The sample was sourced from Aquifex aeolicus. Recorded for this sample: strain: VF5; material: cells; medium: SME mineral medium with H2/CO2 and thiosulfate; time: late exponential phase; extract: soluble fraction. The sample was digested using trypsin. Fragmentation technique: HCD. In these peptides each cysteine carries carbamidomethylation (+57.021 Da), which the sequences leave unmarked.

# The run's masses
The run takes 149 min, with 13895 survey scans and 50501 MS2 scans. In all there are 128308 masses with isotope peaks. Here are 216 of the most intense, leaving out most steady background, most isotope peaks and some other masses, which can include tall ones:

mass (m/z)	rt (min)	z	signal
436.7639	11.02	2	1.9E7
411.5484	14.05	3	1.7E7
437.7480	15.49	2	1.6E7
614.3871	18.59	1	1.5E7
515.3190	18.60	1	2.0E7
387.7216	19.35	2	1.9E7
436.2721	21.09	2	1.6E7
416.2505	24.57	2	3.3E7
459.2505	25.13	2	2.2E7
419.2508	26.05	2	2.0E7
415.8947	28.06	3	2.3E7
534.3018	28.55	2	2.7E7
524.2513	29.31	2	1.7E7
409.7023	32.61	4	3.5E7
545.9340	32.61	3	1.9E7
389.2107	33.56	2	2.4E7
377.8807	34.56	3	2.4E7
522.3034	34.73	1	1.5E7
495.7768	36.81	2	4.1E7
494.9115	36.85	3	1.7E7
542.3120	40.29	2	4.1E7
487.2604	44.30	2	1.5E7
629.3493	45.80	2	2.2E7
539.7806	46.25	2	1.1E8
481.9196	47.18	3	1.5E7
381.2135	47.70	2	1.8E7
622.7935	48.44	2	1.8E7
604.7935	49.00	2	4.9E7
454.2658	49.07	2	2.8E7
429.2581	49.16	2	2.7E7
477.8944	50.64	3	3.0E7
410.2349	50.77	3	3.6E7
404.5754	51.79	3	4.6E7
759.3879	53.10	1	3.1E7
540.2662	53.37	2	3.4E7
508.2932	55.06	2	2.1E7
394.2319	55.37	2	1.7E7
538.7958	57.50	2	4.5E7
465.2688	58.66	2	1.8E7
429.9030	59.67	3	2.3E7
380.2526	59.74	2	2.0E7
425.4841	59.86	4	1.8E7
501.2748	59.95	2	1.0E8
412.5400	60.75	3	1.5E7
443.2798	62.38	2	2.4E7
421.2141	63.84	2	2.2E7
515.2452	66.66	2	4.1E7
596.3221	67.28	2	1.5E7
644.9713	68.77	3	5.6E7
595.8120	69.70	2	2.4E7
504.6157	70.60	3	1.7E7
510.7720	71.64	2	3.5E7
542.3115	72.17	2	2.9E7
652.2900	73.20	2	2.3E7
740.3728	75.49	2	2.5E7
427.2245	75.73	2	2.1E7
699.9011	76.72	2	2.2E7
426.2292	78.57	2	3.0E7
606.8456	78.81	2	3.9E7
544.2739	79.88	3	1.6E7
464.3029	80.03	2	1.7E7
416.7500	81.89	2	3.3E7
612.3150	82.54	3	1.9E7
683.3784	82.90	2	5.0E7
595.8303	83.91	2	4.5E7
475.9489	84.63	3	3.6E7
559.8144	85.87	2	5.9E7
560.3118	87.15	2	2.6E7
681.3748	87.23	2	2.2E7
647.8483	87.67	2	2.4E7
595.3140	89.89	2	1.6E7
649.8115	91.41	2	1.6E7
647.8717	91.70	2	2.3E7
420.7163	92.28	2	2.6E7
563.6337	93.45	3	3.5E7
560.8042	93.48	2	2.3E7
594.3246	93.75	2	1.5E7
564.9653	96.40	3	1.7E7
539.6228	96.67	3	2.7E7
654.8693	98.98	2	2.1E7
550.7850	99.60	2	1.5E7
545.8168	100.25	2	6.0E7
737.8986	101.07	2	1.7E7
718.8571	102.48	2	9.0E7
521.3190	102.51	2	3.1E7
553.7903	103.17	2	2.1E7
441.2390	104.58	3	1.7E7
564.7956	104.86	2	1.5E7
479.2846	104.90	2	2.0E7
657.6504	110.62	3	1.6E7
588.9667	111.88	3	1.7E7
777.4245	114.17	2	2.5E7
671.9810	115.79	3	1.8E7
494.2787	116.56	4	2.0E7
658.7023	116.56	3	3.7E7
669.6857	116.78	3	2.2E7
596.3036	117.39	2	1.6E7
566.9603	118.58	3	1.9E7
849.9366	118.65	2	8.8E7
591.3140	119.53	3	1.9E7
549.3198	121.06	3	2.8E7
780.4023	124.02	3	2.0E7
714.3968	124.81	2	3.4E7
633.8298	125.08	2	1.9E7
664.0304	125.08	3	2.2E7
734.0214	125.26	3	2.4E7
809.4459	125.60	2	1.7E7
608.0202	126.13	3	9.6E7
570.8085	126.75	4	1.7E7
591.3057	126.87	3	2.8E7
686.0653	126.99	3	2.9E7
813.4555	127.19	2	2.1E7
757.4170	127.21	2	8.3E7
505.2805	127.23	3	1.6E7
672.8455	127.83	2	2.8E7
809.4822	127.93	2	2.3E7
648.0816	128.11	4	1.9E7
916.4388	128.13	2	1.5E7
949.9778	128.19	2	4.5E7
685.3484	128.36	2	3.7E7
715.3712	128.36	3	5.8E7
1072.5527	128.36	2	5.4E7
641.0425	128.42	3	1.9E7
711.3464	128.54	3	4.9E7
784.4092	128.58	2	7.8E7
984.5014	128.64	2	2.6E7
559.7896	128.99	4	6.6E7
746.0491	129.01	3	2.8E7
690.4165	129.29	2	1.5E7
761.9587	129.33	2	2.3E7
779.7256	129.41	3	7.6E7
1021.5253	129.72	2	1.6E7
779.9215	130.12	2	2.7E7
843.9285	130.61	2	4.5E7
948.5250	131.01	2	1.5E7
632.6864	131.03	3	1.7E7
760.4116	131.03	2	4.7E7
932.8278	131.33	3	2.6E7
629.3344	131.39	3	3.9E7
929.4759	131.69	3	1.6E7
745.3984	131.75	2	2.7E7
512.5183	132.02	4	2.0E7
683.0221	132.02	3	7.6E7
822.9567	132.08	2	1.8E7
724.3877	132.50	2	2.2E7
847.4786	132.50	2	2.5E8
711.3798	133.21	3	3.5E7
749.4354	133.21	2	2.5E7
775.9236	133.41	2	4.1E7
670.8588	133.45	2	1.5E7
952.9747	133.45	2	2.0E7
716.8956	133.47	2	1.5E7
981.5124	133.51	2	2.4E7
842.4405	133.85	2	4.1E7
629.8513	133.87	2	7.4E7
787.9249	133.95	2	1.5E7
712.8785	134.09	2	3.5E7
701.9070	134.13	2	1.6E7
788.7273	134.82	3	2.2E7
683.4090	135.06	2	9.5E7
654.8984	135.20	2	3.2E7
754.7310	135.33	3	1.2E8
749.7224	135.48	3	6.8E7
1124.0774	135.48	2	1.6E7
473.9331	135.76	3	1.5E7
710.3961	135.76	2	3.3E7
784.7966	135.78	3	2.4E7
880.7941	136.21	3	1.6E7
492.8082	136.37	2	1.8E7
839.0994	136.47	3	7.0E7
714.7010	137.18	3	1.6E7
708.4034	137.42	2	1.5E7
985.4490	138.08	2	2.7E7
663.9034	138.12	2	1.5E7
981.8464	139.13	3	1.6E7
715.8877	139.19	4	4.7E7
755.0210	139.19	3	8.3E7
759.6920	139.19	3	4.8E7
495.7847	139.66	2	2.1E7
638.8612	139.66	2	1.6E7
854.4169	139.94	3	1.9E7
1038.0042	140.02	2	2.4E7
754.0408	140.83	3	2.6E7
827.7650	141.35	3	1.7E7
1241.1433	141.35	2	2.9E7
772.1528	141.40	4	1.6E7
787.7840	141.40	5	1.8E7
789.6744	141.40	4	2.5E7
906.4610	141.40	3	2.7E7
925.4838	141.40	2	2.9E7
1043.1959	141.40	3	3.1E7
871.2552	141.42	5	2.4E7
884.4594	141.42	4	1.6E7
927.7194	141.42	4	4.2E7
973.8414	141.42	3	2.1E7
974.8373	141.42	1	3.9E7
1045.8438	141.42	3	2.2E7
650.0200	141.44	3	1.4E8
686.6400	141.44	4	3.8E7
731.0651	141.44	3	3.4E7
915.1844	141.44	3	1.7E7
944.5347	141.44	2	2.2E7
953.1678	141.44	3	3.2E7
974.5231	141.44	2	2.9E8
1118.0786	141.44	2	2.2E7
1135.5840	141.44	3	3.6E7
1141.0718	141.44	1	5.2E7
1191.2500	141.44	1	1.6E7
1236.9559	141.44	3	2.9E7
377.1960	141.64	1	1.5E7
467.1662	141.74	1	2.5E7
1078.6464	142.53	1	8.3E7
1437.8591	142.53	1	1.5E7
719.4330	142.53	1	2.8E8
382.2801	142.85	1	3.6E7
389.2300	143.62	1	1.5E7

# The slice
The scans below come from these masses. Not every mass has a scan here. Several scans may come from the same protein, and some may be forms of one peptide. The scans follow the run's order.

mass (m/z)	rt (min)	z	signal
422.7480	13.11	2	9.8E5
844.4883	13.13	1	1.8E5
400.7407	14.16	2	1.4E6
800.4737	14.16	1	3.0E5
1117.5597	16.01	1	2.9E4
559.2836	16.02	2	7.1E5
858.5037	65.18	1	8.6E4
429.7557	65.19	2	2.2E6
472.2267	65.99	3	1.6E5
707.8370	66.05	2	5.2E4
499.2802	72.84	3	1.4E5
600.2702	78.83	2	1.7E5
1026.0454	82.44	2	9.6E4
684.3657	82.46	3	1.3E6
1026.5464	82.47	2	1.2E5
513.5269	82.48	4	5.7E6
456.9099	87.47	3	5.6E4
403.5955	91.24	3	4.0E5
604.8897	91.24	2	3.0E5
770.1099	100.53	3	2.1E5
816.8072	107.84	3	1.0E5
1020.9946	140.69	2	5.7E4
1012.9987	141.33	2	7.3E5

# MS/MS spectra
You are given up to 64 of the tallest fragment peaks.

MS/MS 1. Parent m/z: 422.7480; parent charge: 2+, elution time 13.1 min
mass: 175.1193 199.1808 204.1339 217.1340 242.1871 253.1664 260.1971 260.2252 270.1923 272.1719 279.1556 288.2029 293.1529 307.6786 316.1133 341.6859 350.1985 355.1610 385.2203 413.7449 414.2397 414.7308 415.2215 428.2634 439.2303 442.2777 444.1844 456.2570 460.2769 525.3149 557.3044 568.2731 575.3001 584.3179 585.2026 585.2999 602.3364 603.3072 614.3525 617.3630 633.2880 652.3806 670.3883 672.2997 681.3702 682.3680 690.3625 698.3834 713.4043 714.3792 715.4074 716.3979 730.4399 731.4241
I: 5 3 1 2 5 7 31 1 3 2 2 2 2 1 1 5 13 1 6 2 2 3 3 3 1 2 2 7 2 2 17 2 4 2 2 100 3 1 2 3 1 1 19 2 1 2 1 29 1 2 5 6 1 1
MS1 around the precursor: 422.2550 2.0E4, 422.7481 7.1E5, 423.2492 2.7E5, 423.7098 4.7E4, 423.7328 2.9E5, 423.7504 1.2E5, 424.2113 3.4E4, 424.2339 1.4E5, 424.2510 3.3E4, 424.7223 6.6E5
Possible peptides: {"IRDAELK": 0.95}
Marked peaks: 242.1871 is y2-18, 253.1664 is b2-17, 260.1971 is y2, 270.1923 is b2, 293.1529 is b5^2+, 316.1133 is int DAE, 385.2203 is b3, 413.7449 is prec-18^2+, 414.2397 is prec-17^2+, 428.2634 is a4, 439.2303 is b4-17, 456.2570 is b4, 460.2769 is y4, 557.3044 is a5, 568.2731 is b5-17, 575.3001 is y5, 585.2999 is b5, 670.3883 is a6, 698.3834 is b6, 714.3792 is y6-17

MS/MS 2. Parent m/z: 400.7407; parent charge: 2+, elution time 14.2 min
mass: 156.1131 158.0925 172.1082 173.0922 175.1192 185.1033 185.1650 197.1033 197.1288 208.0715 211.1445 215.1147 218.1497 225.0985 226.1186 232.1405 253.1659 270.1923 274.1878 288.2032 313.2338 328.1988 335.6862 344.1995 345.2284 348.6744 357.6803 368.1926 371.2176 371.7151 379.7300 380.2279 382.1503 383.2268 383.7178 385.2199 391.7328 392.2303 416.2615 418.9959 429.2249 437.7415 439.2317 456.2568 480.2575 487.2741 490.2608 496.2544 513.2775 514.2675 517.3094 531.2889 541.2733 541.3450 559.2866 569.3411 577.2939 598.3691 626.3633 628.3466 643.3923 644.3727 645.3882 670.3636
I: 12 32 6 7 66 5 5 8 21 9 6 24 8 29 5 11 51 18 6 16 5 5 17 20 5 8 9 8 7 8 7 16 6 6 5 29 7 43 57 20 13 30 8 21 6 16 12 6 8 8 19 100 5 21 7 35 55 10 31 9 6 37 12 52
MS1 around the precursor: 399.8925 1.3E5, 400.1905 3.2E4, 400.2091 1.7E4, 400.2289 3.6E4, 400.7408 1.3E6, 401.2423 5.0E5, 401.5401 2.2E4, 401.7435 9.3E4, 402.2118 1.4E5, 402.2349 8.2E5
Possible peptides: {"IRDAIGR": 0.99}
Marked peaks: 158.0925 is y1-17, 175.1192 is y1, 215.1147 is y2-17, 232.1405 is y2, 253.1659 is b2-17, 270.1923 is b2, 328.1988 is y3-17, 335.6862 is y6-17^2+, 344.1995 is y6^2+, 345.2284 is y3, 368.1926 is b3-17, 385.2199 is b3, 391.7328 is prec-18^2+, 392.2303 is prec-17^2+, 416.2615 is y4, 439.2317 is b4-17, 456.2568 is b4, 513.2775 is y5-18, 514.2675 is y5-17, 531.2889 is y5, 541.3450 is a5, 569.3411 is b5, 598.3691 is a6, 626.3633 is b6, 670.3636 is y6-17

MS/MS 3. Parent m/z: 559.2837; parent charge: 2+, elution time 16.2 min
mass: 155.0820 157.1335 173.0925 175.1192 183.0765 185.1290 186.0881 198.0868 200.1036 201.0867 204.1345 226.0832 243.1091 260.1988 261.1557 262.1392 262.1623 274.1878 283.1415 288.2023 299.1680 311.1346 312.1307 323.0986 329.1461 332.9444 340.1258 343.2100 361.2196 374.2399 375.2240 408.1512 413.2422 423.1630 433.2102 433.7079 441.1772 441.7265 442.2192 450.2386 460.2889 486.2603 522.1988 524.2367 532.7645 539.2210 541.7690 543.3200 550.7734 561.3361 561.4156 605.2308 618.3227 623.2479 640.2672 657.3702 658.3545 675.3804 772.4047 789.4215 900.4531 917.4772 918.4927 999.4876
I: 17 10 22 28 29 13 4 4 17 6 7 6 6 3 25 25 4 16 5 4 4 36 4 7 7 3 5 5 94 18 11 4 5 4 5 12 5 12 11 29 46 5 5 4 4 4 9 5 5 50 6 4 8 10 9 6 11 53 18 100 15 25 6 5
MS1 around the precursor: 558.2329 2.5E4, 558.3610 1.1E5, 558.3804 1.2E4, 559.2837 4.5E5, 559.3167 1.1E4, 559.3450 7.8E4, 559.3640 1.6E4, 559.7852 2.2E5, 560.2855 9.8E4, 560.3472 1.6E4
Possible peptides: {"EAQNNTVSVR": 0.99}
Marked peaks: 173.0925 is a2, 175.1192 is y1, 183.0765 is b2-18, 200.1036 is int AQ, 201.0867 is b2, 243.1091 is int QN, 274.1878 is y2, 311.1346 is b3-18, 329.1461 is b3, 343.2100 is y3-18, 361.2196 is y3, 450.2386 is y8-18^2+, 460.2889 is y4, 539.2210 is b5-18, 543.3200 is y5-18, 550.7734 is prec-17^2+, 561.3361 is y5, 640.2672 is b6-18, 657.3702 is y6-18, 658.3545 is y6-17, 675.3804 is y6, 789.4215 is y7, 900.4531 is y8-17, 917.4772 is y8

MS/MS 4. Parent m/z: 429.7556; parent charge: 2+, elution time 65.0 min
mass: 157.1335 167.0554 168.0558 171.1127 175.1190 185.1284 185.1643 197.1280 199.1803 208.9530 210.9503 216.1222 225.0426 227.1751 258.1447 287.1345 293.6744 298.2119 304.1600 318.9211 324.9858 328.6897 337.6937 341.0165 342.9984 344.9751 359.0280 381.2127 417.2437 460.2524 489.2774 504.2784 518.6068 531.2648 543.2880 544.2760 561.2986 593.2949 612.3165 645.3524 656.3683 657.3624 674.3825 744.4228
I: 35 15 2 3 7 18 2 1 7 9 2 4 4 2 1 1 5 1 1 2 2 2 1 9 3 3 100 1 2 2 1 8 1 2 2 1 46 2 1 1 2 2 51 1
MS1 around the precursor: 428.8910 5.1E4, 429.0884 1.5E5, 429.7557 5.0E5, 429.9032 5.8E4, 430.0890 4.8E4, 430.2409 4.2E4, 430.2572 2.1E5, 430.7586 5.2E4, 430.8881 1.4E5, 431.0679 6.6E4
Possible peptides: {"ALLGSIER": 0.99}
Marked peaks: 157.1335 is a2, 171.1127 is int LG, 175.1190 is y1, 185.1284 is b2, 199.1803 is int LL-28, 227.1751 is int LL, 258.1447 is int LGS, 287.1345 is y2-17, 298.2119 is b3, 304.1600 is y2, 328.6897 is y6-18^2+, 337.6937 is y6^2+, 417.2437 is y3, 504.2784 is y4, 543.2880 is y5-18, 544.2760 is y5-17, 561.2986 is y5, 656.3683 is y6-18, 657.3624 is y6-17, 674.3825 is y6

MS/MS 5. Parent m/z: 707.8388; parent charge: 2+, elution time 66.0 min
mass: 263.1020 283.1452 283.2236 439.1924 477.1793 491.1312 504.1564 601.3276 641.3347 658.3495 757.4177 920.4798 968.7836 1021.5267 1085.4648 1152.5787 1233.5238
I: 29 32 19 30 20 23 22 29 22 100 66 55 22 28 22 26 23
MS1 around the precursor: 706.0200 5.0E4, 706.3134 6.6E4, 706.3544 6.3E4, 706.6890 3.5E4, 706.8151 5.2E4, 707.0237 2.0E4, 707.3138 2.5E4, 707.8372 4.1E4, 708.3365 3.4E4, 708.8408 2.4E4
Possible peptides: {"FDMTYVGPDNKK": 0.99}
Marked peaks: 263.1020 is b2, 477.1793 is b4-18, 601.3276 is y5, 658.3495 is y6, 757.4177 is y7, 920.4798 is y8, 1021.5267 is y9

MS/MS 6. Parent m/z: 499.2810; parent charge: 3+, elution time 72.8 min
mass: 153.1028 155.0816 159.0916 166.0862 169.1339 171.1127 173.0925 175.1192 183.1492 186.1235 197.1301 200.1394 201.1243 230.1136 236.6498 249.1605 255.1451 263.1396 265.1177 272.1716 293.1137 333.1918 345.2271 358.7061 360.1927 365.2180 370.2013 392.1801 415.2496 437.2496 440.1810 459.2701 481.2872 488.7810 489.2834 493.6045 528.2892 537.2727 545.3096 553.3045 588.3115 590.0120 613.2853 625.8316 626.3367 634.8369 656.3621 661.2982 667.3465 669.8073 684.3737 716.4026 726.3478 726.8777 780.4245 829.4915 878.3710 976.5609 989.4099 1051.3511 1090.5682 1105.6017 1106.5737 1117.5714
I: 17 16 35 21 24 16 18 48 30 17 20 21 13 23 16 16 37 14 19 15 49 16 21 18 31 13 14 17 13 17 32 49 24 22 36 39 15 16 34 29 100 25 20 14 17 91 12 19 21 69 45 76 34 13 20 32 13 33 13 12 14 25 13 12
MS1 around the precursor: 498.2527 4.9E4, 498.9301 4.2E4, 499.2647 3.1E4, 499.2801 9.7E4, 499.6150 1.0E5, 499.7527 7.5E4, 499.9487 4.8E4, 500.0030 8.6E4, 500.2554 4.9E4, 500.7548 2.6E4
Possible peptides: {"KVYEFLKENGIR": 0.99}
Marked peaks: 171.1127 is int GI, 175.1192 is y1, 263.1396 is int VY, 265.1177 is int YE-28, 293.1137 is int YE, 345.2271 is y3, 358.7061 is y6^2+, 392.1801 is int VYE, 415.2496 is y7^2+, 440.1810 is int YEF, 459.2701 is y4, 488.7810 is y8^2+, 493.6045 is prec-17^3+, 553.3045 is y9^2+, 588.3115 is y5, 625.8316 is y10-18^2+, 626.3367 is y10-18^2+ M+1, 634.8369 is y10^2+, 667.3465 is b5, 684.3737 is y11^2+, 716.4026 is y6, 780.4245 is b6, 829.4915 is y7, 976.5609 is y8, 1105.6017 is y9

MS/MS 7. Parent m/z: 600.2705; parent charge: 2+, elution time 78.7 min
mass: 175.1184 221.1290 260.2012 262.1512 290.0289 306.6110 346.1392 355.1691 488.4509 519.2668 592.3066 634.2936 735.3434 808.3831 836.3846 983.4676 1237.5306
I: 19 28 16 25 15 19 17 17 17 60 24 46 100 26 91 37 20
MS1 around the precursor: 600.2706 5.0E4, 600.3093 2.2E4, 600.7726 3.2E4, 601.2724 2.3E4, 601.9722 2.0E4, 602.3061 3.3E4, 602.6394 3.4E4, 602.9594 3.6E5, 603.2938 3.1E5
Possible peptides: {"ESFTTDAWSR": 0.99}
Marked peaks: 175.1184 is y1, 262.1512 is y2, 346.1392 is b3-18, 519.2668 is y4, 634.2936 is y5, 735.3434 is y6, 836.3846 is y7, 983.4676 is y8

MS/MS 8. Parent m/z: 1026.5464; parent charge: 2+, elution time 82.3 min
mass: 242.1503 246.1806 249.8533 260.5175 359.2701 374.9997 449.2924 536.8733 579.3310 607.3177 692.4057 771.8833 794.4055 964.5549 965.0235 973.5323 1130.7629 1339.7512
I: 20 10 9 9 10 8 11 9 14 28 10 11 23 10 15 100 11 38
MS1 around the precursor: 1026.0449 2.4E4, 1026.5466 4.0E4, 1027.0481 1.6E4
Possible peptides: {"IQVEHPVTEMVTNVDLVK via the M+1 peak": 0.60, "none of these": 0.40}
Marked peaks: 242.1503 is b2, 246.1806 is y2, 359.2701 is y3, 607.3177 is b5

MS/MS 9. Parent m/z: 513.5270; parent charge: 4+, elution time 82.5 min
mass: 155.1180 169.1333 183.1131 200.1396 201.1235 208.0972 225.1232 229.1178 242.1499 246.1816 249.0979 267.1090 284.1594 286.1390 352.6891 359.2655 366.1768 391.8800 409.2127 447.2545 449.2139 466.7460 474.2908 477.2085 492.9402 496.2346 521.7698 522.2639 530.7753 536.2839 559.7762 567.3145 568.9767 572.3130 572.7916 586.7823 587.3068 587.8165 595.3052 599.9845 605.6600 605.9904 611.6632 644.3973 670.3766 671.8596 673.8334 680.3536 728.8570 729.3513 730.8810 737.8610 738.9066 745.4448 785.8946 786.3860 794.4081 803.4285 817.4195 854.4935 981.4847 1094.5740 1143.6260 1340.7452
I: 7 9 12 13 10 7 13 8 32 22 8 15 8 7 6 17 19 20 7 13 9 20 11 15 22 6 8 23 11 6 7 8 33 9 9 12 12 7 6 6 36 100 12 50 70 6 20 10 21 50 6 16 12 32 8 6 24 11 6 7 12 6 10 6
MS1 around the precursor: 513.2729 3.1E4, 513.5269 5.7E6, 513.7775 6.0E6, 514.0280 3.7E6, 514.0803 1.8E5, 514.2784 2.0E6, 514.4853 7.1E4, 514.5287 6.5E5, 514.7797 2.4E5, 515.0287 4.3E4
Possible peptides: {"IQVEHPVTEMVTNVDLVK": 0.90}
Marked peaks: 225.1232 is b2-17, 242.1499 is b2, 246.1816 is y2, 352.6891 is b6^2+, 359.2655 is y3, 474.2908 is y4, 670.3766 is y6-17, 673.8334 is b12-18^2+

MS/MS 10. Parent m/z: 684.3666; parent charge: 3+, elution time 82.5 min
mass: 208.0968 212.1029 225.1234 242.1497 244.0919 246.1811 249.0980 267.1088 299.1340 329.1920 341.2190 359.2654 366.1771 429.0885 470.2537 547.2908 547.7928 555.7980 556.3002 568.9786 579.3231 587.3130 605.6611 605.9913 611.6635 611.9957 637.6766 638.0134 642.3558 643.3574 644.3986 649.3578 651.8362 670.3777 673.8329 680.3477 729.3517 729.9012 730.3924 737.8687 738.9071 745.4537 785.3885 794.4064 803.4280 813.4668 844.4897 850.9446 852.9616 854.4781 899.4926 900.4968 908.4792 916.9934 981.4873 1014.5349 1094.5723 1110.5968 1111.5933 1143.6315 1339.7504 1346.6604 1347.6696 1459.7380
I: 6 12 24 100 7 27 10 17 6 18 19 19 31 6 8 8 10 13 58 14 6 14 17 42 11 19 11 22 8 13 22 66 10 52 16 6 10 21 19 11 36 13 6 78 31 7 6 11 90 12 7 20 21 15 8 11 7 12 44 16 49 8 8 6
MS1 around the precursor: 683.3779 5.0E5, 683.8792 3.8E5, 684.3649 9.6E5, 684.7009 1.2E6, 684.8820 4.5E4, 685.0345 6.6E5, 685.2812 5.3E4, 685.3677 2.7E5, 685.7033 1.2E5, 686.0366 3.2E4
Same neutral mass as scan 9, in a different charge state and at about the same time. The peaks in common include that scan's b2, y2 and y3.
Possible peptides: {"IQVEHPVTEMVTNVDLVK": 0.90}
Marked peaks: 225.1234 is b2-17, 242.1497 is b2, 246.1811 is y2, 341.2190 is b3, 359.2654 is y3, 366.1771 is int VEH, 670.3777 is y6-17, 1347.6696 is b12-17
Probably co-isolated: AAIPNSGIVVDGPR, 2+, precursor 683.38. Ions: 329.1920 is y3, 642.3558 is y6, 899.4926 is y9, 1110.5968 is y11

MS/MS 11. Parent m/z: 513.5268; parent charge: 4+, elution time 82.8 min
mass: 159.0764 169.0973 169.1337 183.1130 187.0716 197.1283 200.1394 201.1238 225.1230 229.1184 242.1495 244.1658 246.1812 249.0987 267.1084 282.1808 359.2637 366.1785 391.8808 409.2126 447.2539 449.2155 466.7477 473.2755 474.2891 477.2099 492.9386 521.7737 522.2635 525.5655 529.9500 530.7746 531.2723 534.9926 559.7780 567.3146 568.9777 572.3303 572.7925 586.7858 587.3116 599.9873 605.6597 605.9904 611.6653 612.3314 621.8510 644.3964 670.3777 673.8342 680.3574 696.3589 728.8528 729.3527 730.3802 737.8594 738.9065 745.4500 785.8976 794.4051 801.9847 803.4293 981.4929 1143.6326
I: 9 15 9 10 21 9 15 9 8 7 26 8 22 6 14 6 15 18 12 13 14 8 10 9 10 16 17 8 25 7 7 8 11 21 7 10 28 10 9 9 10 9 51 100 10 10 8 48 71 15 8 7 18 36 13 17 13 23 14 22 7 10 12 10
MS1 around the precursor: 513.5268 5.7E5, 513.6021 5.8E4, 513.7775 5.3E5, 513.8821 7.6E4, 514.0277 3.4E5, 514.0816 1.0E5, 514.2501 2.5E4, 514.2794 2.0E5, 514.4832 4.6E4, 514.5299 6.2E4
Same neutral mass as scan 10, at another charge and at about the same time. The peaks in common include scan 10's b2, y2 and y3.
Possible peptides: {"IQVEHPVTEMVTNVDLVK": 0.90}
Marked peaks: 225.1230 is b2-17, 242.1495 is b2, 246.1812 is y2, 359.2637 is y3, 474.2891 is y4, 670.3777 is y6-17, 673.8342 is b12-18^2+, 803.4293 is b7

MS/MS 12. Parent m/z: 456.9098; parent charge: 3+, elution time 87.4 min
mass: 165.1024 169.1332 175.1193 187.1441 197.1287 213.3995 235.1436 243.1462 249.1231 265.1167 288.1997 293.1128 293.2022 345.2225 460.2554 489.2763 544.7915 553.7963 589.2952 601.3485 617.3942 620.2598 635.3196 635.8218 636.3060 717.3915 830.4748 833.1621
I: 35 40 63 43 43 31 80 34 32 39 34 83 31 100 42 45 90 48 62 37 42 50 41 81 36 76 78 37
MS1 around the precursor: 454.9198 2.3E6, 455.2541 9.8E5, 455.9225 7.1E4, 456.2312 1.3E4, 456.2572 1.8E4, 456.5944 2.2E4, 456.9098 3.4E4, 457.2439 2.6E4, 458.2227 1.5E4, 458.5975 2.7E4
Against scan 6, this peptide measures about 127.11 Da lighter. Shared peaks include scan 6's y1 and y3. Moved by the same mass: scan 6's y6 to 589.2952 (y5 here).
Possible peptides: {"VYEFLKEN(deam)GIR": 0.99}
Marked peaks: 175.1193 is y1, 235.1436 is a2, 265.1167 is int YE-28, 288.1997 is y2, 293.1128 is int YE, 345.2225 is y3, 460.2554 is y4, 489.2763 is y8^2+, 544.7915 is y9-18^2+, 553.7963 is y9^2+, 589.2952 is y5, 717.3915 is y6, 830.4748 is y7

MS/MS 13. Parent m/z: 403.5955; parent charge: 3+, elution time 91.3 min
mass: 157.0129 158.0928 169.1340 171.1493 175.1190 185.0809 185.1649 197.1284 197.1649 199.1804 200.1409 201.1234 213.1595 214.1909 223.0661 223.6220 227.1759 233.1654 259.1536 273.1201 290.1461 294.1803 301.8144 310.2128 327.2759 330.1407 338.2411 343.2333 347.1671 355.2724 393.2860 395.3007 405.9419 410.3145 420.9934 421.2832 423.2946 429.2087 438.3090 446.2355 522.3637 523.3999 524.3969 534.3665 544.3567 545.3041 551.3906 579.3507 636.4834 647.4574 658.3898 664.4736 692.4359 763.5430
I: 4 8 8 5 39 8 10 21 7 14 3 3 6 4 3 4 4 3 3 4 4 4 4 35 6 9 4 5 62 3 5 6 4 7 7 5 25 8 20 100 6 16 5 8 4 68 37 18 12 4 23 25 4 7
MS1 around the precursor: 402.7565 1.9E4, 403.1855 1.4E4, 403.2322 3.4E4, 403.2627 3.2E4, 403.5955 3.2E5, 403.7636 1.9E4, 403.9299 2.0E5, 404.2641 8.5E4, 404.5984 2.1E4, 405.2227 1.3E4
Possible peptides: {"KIPVILVVGDR": 0.99}
Marked peaks: 158.0928 is y1-17, 169.1340 is int PV-28, 175.1190 is y1, 185.1649 is int VI-28, 197.1284 is int PV, 199.1804 is int IL-28, 213.1595 is int VI, 214.1909 is a2, 223.6220 is y4^2+, 227.1759 is int IL, 273.1201 is y2-17, 290.1461 is y2, 310.2128 is int IPV, 330.1407 is y3-17, 347.1671 is y3, 410.3145 is a4, 421.2832 is b4-17, 423.2946 is b8-17^2+, 429.2087 is y4-17, 438.3090 is b4, 446.2355 is y4, 522.3637 is int PVILV, 523.3999 is a5, 534.3665 is b5-17, 545.3041 is y5, 551.3906 is b5, 636.4834 is a6, 658.3898 is y6, 664.4736 is b6, 763.5430 is b7

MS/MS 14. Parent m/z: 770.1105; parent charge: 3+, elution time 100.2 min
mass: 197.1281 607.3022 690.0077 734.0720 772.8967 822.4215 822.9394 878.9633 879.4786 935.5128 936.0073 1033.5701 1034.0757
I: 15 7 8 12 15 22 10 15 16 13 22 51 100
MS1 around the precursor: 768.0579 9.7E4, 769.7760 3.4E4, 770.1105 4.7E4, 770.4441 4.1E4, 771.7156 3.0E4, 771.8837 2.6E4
Possible peptides: {"KIPVILVVGDREAQNNTVSVR via the M+1 peak": 0.90}
Marked peaks: 772.8967 is y14^2+, 822.4215 is y15^2+, 878.9633 is y16^2+, 935.5128 is y17^2+, 936.0073 is y17^2+ M+1, 1033.5701 is y19^2+, 1034.0757 is y19^2+ M+1

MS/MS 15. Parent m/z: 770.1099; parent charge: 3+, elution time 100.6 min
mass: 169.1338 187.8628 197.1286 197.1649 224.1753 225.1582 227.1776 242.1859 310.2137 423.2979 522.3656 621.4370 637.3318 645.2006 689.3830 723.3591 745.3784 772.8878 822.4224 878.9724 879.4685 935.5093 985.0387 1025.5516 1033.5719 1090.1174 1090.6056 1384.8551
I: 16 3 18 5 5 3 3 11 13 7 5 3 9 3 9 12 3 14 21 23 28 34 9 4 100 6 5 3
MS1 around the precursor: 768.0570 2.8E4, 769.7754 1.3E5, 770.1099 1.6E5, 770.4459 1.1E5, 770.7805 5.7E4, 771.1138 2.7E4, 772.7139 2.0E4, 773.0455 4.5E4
Possible peptides: {"KIPVILVVGDREAQNNTVSVR via the M+1 peak": 0.90}
Marked peaks: 169.1338 is int PV-28, 197.1286 is int PV, 224.1753 is b2-18, 225.1582 is b2-17, 242.1859 is b2, 310.2137 is int IPV, 423.2979 is b8-17^2+, 522.3656 is int PVILV, 621.4370 is int PVILVV, 637.3318 is y11^2+, 689.3830 is y19^3+, 723.3591 is y13^2+, 772.8878 is y14^2+, 822.4224 is y15^2+, 878.9724 is y16^2+, 879.4685 is y16^2+ M+1, 935.5093 is y17^2+, 985.0387 is y18^2+, 1033.5719 is y19^2+, 1090.1174 is y20^2+

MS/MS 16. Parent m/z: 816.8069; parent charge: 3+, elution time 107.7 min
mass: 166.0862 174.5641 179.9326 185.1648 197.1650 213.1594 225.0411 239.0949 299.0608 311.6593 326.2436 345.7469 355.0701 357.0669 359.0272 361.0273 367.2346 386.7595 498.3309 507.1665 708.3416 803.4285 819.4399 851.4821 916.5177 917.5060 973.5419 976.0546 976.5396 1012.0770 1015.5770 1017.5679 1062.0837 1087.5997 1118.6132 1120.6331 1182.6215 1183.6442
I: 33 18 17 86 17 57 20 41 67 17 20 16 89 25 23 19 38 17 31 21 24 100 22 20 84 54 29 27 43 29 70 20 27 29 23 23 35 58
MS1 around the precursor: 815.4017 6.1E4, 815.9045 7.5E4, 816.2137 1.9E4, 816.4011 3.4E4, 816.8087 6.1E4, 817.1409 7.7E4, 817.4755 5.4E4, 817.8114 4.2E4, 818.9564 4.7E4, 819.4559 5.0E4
Possible peptides: none found

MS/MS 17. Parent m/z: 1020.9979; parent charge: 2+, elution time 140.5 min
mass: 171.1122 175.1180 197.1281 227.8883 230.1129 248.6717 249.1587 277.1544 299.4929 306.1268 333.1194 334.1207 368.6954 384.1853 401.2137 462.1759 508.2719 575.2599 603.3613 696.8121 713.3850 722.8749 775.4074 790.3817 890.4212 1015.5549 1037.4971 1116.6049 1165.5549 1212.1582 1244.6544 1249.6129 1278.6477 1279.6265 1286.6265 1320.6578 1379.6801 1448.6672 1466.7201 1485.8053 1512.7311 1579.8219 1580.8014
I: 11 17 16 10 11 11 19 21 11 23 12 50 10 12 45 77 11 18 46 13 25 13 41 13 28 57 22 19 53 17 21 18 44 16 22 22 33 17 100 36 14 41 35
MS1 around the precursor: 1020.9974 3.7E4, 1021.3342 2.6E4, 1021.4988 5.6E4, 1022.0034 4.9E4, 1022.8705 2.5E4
Possible peptides: {"M(ox)WQLSTIQFDFNLPER": 0.99}
Marked peaks: 175.1180 is y1, 306.1268 is a2, 334.1207 is b2, 384.1853 is y3-17, 401.2137 is y3, 462.1759 is b3, 575.2599 is b4, 775.4074 is y6, 890.4212 is y7, 1037.4971 is y8, 1165.5549 is y9, 1278.6477 is y10, 1379.6801 is y11, 1466.7201 is y12, 1579.8219 is y13

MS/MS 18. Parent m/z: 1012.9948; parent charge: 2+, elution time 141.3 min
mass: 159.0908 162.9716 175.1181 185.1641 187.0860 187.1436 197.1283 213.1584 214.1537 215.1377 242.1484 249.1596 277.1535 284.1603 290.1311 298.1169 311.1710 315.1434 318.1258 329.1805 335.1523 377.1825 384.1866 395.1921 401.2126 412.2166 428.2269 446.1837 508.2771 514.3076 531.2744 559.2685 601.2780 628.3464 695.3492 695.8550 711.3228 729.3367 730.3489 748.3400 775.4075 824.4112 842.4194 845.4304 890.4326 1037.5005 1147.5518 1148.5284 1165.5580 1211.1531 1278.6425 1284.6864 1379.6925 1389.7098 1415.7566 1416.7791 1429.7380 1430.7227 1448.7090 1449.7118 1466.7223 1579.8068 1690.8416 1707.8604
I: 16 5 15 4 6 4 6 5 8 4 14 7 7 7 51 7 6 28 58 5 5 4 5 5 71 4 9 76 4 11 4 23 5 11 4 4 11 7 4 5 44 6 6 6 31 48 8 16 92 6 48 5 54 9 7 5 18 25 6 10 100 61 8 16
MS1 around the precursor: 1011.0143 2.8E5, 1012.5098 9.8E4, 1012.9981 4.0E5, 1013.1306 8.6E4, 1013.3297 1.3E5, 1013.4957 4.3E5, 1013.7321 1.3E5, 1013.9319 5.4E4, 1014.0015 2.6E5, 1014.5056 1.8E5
Against scan 17, this peptide measures about 16.01 Da lighter. Shared peaks include that scan's y6, y7, y8, y9, y10, y11, y12 and y13.
Possible peptides: {"MWQLSTIQFDFNLPER": 0.99}
Marked peaks: 159.0908 is immonium W, 175.1181 is y1, 187.1436 is int TI-28, 197.1283 is int TI-18, 214.1537 is int QL-28, 215.1377 is int TI, 242.1484 is int QL, 290.1311 is a2, 311.1710 is int QLS-18, 315.1434 is int WQ, 318.1258 is b2, 329.1805 is int QLS, 384.1866 is y3-17, 401.2126 is y3, 428.2269 is int WQL, 446.1837 is b3, 531.2744 is a4, 559.2685 is b4, 729.3367 is b6-18, 775.4075 is y6, 842.4194 is b7-18, 845.4304 is y14-18^2+, 890.4326 is y7, 1037.5005 is y8, 1147.5518 is y9-18, 1148.5284 is y9-17, 1165.5580 is y9, 1278.6425 is y10, 1379.6925 is y11, 1448.7090 is y12-18, 1449.7118 is y12-18 M+1, 1466.7223 is y12, 1579.8068 is y13, 1690.8416 is y14-17, 1707.8604 is y14

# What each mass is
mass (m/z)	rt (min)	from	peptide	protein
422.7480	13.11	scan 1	IRDAELK	thrS
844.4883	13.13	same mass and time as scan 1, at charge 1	IRDAELK	thrS
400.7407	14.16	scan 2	IRDAIGR	thrS
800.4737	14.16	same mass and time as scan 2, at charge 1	IRDAIGR	thrS
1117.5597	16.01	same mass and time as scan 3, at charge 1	EAQNNTVSVR	thrS
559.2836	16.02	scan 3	EAQNNTVSVR	thrS
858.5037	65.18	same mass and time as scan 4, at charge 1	ALLGSIER	thrS
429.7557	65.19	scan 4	ALLGSIER	thrS
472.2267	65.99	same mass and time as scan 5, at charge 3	FDMTYVGPDNKK	thrS
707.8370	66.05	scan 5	FDMTYVGPDNKK	thrS
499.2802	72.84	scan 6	KVYEFLKENGIR	thrS
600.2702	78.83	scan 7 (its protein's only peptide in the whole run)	ESFTTDAWSR	rimI (rests on one peptide)
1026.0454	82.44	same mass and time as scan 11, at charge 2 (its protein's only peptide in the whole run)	IQVEHPVTEMVTNVDLVK	accC (rests on one peptide)
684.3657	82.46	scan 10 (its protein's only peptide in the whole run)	IQVEHPVTEMVTNVDLVK	accC (rests on one peptide)
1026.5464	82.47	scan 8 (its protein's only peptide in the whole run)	IQVEHPVTEMVTNVDLVK via the M+1 peak (uncertain)	accC, if the peptide is right (rests on one peptide)
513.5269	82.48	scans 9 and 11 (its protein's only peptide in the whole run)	IQVEHPVTEMVTNVDLVK	accC (rests on one peptide)
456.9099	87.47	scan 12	VYEFLKEN(deam)GIR	thrS
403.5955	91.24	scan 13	KIPVILVVGDR	thrS
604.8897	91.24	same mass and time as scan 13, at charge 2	KIPVILVVGDR	thrS
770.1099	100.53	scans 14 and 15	KIPVILVVGDREAQNNTVSVR via the M+1 peak	thrS
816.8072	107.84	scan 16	not assigned	-
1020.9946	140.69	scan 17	M(ox)WQLSTIQFDFNLPER	thrS
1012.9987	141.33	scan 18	MWQLSTIQFDFNLPER	thrS

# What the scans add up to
- Scans 1, 2, 3, 4, 5, 6, 12, 13, 14, 15, 17 and 18: 10 peptides of Threonine--tRNA ligase (thrS, O67583). These scans cover residues 472-506, 515-522, 559-570 and 584-611 of its 638 residues.